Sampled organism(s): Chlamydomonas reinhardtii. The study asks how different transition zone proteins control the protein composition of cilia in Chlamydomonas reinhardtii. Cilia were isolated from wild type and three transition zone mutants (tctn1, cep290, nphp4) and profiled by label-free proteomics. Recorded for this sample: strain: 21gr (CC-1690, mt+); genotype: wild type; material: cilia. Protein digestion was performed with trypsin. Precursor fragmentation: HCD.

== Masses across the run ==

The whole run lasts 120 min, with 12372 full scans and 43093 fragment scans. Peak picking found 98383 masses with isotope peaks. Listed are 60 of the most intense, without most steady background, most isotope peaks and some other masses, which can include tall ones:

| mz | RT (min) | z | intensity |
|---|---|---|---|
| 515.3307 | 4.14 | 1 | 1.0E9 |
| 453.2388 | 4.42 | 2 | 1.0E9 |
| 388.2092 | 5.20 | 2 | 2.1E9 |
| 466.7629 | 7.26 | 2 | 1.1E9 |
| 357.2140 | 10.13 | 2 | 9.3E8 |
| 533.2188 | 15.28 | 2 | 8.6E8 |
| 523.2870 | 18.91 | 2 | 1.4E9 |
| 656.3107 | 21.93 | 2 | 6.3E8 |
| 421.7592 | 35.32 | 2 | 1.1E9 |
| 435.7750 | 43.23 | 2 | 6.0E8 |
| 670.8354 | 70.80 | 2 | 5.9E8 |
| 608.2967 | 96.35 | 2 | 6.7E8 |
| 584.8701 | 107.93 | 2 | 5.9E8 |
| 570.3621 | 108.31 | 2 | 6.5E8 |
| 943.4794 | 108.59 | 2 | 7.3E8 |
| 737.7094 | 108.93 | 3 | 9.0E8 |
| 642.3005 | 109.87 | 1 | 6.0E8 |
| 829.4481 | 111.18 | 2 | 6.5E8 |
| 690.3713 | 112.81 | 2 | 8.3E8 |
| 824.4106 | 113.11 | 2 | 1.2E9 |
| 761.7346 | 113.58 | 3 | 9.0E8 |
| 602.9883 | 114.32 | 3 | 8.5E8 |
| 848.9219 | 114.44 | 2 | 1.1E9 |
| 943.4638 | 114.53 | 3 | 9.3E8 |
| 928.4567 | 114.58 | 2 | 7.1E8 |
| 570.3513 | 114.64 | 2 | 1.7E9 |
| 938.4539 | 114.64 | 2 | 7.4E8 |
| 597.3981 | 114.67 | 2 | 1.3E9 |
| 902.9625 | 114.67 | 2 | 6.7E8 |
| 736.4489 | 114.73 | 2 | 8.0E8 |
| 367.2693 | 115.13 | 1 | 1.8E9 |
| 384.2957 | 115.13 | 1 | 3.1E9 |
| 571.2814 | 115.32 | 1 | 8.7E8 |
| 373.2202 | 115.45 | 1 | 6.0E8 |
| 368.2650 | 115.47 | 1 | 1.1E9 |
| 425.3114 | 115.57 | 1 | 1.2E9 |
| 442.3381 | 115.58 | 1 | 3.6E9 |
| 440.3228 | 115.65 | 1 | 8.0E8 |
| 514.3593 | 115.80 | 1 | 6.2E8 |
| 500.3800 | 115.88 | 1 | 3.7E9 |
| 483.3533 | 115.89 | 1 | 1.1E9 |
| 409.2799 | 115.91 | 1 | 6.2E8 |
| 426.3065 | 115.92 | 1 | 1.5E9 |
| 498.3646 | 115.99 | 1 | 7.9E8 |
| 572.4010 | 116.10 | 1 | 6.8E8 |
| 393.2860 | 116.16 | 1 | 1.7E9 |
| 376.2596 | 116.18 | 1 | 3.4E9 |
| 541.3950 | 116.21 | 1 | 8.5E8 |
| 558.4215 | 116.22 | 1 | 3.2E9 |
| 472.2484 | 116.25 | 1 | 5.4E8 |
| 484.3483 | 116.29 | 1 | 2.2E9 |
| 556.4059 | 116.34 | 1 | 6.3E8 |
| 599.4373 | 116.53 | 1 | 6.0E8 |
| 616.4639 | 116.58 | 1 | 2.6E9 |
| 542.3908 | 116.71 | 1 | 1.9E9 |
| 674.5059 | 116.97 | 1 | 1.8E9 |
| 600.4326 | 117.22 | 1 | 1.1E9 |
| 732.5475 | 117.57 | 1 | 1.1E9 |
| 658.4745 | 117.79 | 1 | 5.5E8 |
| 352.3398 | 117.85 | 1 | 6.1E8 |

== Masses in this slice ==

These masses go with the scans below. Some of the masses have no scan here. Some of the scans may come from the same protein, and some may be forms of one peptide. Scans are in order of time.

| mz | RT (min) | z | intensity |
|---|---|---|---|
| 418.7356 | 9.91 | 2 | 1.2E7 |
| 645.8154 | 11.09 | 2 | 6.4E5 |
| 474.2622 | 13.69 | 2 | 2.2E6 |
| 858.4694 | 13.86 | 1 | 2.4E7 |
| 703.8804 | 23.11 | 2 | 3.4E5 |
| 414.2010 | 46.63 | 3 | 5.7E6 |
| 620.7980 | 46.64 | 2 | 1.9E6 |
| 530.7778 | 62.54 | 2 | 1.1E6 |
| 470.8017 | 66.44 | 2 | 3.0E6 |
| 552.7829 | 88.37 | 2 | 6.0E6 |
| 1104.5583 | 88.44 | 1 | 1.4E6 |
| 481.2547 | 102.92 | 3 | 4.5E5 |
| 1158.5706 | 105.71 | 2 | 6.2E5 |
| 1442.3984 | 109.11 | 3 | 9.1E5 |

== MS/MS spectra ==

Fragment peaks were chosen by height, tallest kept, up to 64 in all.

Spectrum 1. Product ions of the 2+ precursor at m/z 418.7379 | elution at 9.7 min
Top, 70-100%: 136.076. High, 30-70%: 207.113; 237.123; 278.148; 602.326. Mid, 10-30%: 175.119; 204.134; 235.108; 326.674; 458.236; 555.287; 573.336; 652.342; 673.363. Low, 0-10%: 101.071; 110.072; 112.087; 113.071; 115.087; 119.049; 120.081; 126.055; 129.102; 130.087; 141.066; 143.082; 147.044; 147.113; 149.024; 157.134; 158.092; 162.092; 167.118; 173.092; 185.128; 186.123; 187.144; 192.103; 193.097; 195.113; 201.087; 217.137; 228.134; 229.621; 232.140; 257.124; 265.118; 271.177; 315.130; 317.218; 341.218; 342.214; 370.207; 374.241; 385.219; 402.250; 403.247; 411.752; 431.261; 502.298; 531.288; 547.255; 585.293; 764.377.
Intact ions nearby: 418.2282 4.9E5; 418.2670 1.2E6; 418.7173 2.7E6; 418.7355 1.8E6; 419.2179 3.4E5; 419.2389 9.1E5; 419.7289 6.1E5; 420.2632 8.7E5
Match: LAPPPEGR
Reliability: very likely
Explained peaks: 175.119 y1 | 232.140 y2 | 458.236 y4 | 229.621 y4²⁺ | 555.287 y5 | 278.148 y5²⁺ | 652.342 y6 | 326.674 y6²⁺ | 185.128 b2 | 158.092 y1-NH3 | 167.118 b2-H2O | 157.134 a2 | 112.087 Imm-R-NH3

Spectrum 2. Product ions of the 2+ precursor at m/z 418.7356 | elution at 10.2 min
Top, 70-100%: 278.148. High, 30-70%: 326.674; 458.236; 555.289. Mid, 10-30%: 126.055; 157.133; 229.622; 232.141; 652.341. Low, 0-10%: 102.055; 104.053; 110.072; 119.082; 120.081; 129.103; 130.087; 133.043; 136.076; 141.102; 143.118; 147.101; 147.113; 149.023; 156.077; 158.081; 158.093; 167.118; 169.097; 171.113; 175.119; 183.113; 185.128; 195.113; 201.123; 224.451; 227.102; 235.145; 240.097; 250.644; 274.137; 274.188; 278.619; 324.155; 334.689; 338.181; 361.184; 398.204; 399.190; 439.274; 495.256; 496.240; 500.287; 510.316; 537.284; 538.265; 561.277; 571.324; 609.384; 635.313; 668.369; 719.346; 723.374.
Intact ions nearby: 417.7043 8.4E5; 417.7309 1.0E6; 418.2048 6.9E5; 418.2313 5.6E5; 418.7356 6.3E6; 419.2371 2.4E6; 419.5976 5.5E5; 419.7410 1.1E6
Same precursor as scan 1. Shared peaks include that scan's y1, y2, y4, y4²⁺, y5, y5²⁺, y6 and y6²⁺.
Match: LAPPPEGR
Reliability: near certain
Explained peaks: 175.119 y1 | 232.141 y2 | 361.184 y3 | 458.236 y4 | 229.622 y4²⁺ | 555.289 y5 | 278.148 y5²⁺ | 652.341 y6 | 326.674 y6²⁺ | 723.374 y7 | 185.128 b2 | 158.093 y1-NH3 | 537.284 y5-H2O | 538.265 y5-NH3 | 635.313 y6-NH3 | 167.118 b2-H2O | 157.133 a2 | 141.102 internal AP-CO | 169.097 internal AP | 195.113 internal PP | 227.102 internal PE | 324.155 internal PPE | 102.055 Imm-E

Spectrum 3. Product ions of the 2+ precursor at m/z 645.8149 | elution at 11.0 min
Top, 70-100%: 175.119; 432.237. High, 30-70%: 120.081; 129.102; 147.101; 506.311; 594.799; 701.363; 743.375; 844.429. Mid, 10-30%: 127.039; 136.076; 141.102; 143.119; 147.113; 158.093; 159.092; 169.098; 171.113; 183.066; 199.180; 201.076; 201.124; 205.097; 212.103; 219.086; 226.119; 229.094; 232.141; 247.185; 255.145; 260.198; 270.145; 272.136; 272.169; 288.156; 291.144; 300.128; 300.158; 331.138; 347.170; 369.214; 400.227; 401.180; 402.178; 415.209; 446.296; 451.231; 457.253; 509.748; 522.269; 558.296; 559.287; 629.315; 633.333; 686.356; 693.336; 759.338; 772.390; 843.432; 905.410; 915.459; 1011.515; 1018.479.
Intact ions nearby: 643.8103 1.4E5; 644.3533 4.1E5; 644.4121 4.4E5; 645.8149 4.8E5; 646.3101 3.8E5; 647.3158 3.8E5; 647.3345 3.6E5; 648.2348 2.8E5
Match: FGGGGATGGATGGAPR
Reliability: near certain
Explained peaks: 175.119 y1 | 272.169 y2 | 400.227 y4 | 457.253 y5 | 558.296 y6 | 686.356 y8 | 743.375 y9 | 844.429 y10 | 915.459 y11 | 205.097 b2 | 158.093 y1-NH3 | 255.145 y2-NH3 | 1011.515 y13-H2O | 226.119 internal GAP | 229.094 internal GGGG | 120.081 Imm-F

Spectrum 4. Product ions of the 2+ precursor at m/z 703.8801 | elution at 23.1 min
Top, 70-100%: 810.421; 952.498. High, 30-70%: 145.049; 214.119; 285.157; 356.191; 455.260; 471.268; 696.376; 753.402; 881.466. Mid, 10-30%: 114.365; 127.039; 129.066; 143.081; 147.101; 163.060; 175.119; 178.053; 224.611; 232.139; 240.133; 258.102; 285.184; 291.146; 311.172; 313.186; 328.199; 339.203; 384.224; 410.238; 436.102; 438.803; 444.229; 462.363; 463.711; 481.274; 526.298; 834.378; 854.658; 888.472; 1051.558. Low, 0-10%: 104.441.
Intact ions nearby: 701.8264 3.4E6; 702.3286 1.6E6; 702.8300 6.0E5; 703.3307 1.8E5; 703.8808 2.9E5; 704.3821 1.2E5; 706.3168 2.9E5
Match: AAAAAVAAGGPGAPAAGR
Reliability: near certain
Explained peaks: 175.119 y1 | 232.139 y2 | 471.268 y5 | 696.376 y8 | 753.402 y9 | 810.421 y10 | 881.466 y11 | 952.498 y12 | 1051.558 y13 | 143.081 b2 | 214.119 b3 | 285.157 b4 | 356.191 b5 | 455.260 b6 | 526.298 b7 | 328.199 a5 | 129.066 internal AG | 240.133 internal APA | 311.172 internal APAA | 313.186 internal AAAV

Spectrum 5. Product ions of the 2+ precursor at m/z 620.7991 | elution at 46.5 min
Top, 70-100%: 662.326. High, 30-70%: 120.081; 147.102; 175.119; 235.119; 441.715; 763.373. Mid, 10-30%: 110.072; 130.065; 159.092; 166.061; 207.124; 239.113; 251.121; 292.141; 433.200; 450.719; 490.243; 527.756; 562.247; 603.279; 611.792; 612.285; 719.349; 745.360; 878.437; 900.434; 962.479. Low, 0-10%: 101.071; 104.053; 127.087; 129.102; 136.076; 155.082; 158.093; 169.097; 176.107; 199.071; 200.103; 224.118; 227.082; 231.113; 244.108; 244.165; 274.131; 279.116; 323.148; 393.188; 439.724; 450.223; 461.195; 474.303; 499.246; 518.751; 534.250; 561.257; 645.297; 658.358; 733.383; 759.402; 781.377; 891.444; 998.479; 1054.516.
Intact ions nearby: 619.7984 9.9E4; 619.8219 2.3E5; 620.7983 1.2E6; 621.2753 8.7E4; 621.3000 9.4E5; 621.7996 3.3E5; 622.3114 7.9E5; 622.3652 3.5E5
Match: WGPHTPFNER
Reliability: near certain
Explained peaks: 175.119 y1 | 662.326 y5 | 763.373 y6 | 900.434 y7 | 450.719 y7²⁺ | 499.246 y8²⁺ | 1054.516 y9 | 527.756 y9²⁺ | 244.108 b2 | 158.093 y1-NH3 | 645.297 y5-NH3 | 745.360 y6-H2O | 441.715 y7-H2O²⁺ | 490.243 y8-H2O²⁺ | 518.751 y9-H2O²⁺ | 323.148 b3-H2O | 561.257 b5-H2O | 611.792 parent-H2O²⁺ | 612.285 parent-NH3²⁺ | 127.087 internal GP-CO | 155.082 internal GP | 207.124 internal PH-CO | 235.119 internal PH | 239.113 internal HT | 292.141 internal GPH | 393.188 internal GPHT | 110.072 Imm-H | 120.081 Imm-F | 159.092 Imm-W

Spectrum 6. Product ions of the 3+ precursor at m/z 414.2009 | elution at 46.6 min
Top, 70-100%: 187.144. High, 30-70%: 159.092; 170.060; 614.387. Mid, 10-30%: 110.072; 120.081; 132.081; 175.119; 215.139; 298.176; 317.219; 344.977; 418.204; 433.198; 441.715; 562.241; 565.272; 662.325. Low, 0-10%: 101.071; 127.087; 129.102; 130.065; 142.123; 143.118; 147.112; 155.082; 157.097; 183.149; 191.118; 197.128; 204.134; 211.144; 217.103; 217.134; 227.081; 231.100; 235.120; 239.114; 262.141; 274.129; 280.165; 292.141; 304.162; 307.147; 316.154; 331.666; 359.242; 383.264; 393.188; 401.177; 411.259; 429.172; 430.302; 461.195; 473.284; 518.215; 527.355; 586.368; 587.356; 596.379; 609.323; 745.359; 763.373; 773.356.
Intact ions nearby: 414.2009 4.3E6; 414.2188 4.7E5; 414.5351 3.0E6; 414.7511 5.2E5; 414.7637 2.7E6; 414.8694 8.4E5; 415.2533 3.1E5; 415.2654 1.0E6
The same neutral mass as scan 5, at another charge and at about the same time. Shared peaks include that scan's y1, y5 and y6.
Match: WGPHTPFNER
Reliability: near certain
Explained peaks: 175.119 y1 | 304.162 y2 | 418.204 y3 | 565.272 y4 | 662.325 y5 | 331.666 y5²⁺ | 763.373 y6 | 401.177 y3-NH3 | 745.359 y6-H2O | 441.715 y7-H2O²⁺ | 292.141 internal GPH | 393.188 internal GPHT | 110.072 Imm-H | 120.081 Imm-F | 159.092 Imm-W
Apparently also in the isolation window: TISPLLGK, 2+, precursor 414.76. Ions: 147.112 y1 | 204.134 y2 | 215.139 b2 | 317.219 y3 | 430.302 y4 | 527.355 y5 | 614.387 y6

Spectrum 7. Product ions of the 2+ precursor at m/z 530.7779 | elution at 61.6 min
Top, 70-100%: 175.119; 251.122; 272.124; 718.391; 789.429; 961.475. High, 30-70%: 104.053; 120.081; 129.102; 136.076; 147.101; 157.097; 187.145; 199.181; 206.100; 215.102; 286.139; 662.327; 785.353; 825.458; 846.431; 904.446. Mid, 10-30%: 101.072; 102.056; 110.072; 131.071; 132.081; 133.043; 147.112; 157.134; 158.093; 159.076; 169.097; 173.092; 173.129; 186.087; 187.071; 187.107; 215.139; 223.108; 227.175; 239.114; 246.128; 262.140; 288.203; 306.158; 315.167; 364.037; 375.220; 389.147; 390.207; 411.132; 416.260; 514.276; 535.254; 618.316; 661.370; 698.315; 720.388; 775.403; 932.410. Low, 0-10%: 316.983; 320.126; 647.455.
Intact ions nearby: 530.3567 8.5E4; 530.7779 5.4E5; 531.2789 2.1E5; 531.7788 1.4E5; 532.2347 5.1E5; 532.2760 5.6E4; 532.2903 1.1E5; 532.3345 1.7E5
Match: VGDAGELLMR
Reliability: near certain
Explained peaks: 175.119 y1 | 306.158 y2 | 661.370 y5 | 718.391 y6 | 789.429 y7 | 961.475 y9 | 157.097 b2 | 272.124 b3 | 158.093 y1-NH3 | 129.102 a2 | 102.056 Imm-E | 104.053 Imm-M

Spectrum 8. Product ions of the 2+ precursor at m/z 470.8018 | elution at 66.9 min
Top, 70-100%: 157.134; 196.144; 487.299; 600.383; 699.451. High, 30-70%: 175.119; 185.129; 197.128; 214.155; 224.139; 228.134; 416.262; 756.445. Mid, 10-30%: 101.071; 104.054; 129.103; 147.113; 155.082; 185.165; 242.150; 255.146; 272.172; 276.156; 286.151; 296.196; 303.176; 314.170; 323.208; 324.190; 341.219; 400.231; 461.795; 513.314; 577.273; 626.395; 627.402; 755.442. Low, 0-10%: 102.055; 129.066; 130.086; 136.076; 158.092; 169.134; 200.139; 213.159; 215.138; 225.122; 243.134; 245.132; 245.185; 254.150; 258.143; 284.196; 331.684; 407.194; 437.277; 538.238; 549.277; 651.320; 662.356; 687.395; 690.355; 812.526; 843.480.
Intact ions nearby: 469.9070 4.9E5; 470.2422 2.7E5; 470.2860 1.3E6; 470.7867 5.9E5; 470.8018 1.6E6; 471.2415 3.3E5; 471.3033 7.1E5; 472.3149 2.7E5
Match: QLVLAIQR
Reliability: near certain
Explained peaks: 175.119 y1 | 303.176 y2 | 416.262 y3 | 487.299 y4 | 600.383 y5 | 699.451 y6 | 242.150 b2 | 341.219 b3 | 158.092 y1-NH3 | 286.151 y2-NH3 | 224.139 b2-H2O | 225.122 b2-NH3 | 323.208 b3-H2O | 324.190 b3-NH3 | 437.277 b4-NH3 | 101.071 a1 | 214.155 a2 | 461.795 parent-H2O²⁺ | 157.134 internal LA-CO | 185.129 internal LA | 185.165 internal LV-CO | 213.159 internal LV | 284.196 internal VLA
Apparently also in the isolation window: YREQLALMMEK, 3+, precursor 471.24. Ions: 147.113 y1 | 276.156 y2 | 407.194 y3 | 538.238 y4 | 577.273 b4 | 651.320 y5 | 690.355 b5

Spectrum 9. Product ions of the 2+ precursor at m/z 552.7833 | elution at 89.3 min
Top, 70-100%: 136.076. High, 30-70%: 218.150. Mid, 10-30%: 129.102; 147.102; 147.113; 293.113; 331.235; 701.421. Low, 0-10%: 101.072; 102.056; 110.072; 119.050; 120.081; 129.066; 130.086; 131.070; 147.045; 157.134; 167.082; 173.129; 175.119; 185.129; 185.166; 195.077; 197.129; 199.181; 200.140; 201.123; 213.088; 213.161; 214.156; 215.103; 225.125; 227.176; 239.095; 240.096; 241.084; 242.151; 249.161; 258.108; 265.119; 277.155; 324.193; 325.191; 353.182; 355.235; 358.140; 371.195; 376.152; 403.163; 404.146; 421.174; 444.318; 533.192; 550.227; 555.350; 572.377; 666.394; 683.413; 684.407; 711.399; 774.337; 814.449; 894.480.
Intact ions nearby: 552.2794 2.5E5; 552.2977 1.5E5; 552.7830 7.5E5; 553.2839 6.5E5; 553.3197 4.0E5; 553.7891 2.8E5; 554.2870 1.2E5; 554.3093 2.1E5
Match: [-17.0265]-QEYEQLIAK
Reliability: near certain
Explained peaks: 147.113 y1 | 218.150 y2 | 331.235 y3 | 444.318 y4 | 572.377 y5 | 701.421 y6 | 241.084 b2 | 404.146 b3 | 533.192 b4 | 774.337 b6 | 129.102 y1-H2O | 130.086 y1-NH3 | 200.140 y2-H2O | 201.123 y2-NH3 | 555.350 y5-NH3 | 683.413 y6-H2O | 213.088 a2 | 376.152 a3 | 157.134 internal IA-CO | 185.129 internal IA | 199.181 internal LI-CO | 214.156 internal QL-CO | 227.176 internal LI | 242.151 internal QL | 258.108 internal EQ | 265.119 internal EY-CO | 293.113 internal EY | 353.182 internal EQL-H2O | 355.235 internal QLI | 371.195 internal EQL | 403.163 internal YEQ-H2O | 421.174 internal YEQ | 101.072 Imm-Q | 102.056 Imm-E | 136.076 Imm-Y

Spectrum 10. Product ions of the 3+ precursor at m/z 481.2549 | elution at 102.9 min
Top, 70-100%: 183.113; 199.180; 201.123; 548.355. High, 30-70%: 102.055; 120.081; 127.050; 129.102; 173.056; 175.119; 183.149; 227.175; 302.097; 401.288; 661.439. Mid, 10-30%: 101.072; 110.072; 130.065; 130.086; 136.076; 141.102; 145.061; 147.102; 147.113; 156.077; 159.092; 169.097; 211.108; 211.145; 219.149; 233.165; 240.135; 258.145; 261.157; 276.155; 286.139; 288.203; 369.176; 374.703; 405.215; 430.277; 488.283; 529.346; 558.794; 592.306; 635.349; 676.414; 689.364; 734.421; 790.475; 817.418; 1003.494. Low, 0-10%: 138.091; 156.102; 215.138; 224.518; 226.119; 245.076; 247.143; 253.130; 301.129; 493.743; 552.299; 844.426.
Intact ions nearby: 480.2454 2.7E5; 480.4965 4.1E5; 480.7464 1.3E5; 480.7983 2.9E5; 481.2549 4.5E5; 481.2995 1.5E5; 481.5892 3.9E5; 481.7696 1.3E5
Match: EVPLWQHYIEK
Reliability: near certain
Explained peaks: 147.113 y1 | 276.155 y2 | 552.299 y4 | 689.364 y5 | 817.418 y6 | 1003.494 y7 | 558.794 y8²⁺ | 405.215 y9³⁺ | 129.102 y1-H2O | 130.086 y1-NH3 | 258.145 y2-H2O | 493.743 y7-NH3²⁺ | 211.108 b2-H2O | 102.055 a1 | 201.123 a2 | 101.072 Imm-Q | 110.072 Imm-H | 136.076 Imm-Y | 159.092 Imm-W
Apparently also in the isolation window: GDELFLIR, 2+, precursor 481.77. Ions: 173.056 b2 | 175.119 y1 | 288.203 y2 | 302.097 b3 | 401.288 y3 | 548.355 y4 | 661.439 y5

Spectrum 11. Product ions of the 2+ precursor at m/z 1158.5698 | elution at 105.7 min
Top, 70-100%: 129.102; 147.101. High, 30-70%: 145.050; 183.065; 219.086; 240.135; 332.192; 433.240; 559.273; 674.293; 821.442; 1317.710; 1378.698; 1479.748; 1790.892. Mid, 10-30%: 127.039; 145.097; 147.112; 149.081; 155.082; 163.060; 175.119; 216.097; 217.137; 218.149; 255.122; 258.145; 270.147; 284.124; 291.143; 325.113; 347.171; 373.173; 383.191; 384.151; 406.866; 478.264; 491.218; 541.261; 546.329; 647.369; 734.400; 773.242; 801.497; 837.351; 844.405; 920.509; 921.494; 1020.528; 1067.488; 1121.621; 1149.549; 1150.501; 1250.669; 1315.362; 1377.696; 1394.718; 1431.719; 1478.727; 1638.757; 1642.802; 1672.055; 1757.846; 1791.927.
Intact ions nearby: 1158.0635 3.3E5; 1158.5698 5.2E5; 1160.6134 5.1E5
Match: ATEKEDYTGAESIVSSTLTNAK selected as M+1
Reliability: near certain
Explained peaks: 147.112 y1 | 218.149 y2 | 332.192 y3 | 433.240 y4 | 546.329 y5 | 647.369 y6 | 734.400 y7 | 821.442 y8 | 920.509 y9 | 1377.696 y14 | 559.273 b5 | 674.293 b6 | 837.351 b7 | 129.102 y1-H2O | 155.082 b2-H2O | 284.124 b3-H2O | 541.261 b5-H2O | 145.097 a2 | 1149.549 parent-NH3²⁺ | 373.173 internal KED | 1378.698 y14 13C

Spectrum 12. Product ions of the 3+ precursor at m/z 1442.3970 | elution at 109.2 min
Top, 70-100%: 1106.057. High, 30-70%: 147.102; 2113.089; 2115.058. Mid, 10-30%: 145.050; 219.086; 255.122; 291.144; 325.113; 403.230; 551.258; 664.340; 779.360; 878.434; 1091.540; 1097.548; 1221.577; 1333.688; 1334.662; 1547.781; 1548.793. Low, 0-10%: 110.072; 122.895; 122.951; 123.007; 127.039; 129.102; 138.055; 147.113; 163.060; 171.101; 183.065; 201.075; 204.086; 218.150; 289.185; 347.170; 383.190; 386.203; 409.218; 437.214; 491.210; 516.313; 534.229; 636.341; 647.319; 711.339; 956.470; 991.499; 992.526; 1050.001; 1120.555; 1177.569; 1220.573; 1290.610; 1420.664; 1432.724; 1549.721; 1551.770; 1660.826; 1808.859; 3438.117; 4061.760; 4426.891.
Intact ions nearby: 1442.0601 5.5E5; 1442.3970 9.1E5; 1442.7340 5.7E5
Match: not identified

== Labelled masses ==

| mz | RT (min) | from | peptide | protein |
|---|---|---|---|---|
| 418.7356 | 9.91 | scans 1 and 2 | LAPPPEGR | MIR domain-containing protein (A0A2K3CTW4) |
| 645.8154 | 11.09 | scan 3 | FGGGGATGGATGGAPR | MLO-like protein (A0A2K3DG89) |
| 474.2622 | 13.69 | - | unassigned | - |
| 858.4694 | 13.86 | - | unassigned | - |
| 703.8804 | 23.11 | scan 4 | AAAAAVAAGGPGAPAAGR | MLO-like protein (A0A2K3DG89) |
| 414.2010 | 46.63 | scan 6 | WGPHTPFNER | MIR domain-containing protein (A0A2K3CTW4) |
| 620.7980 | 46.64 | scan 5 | WGPHTPFNER | MIR domain-containing protein (A0A2K3CTW4) |
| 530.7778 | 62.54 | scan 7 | VGDAGELLMR | RabGAP/TBC protein (A0ABF7PHG5) |
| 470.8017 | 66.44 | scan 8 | QLVLAIQR | MIR domain-containing protein (A0A2K3CTW4) |
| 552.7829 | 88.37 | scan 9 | [-17.0265]-QEYEQLIAK | KRT9 of Homo sapiens (or a close relative), a contaminant |
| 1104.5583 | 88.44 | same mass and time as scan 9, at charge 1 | [-17.0265]-QEYEQLIAK | KRT9 of Homo sapiens (or a close relative), a contaminant |
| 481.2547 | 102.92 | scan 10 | EVPLWQHYIEK | RabGAP/TBC protein (A0ABF7PHG5) |
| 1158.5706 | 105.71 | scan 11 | ATEKEDYTGAESIVSSTLTNAK selected as M+1 | MIR domain-containing protein (A0A2K3CTW4) |
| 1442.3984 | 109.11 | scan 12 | unassigned | - |

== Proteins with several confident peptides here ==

- Scans 1, 2, 5, 6, 8 and 11: 4 peptides of MIR domain-containing protein (CHLRE_16g665450v5, A0A2K3CTW4). These scans cover residues 2789-2798, 2899-2906, 2967-2974 and 3144-3165 of its 3210 residues.
- Scans 3 and 4: 2 peptides of MLO-like protein (CHLRE_08g358572v5, A0A2K3DG89). These scans cover residues 193-210 and 935-950 of its 2332 residues.
- Scans 7 and 10: 2 peptides of RabGAP/TBC protein (CHLREDRAFT_195581, A0ABF7PHG5). These scans cover residues 36-46 and 275-284 of its 462 residues.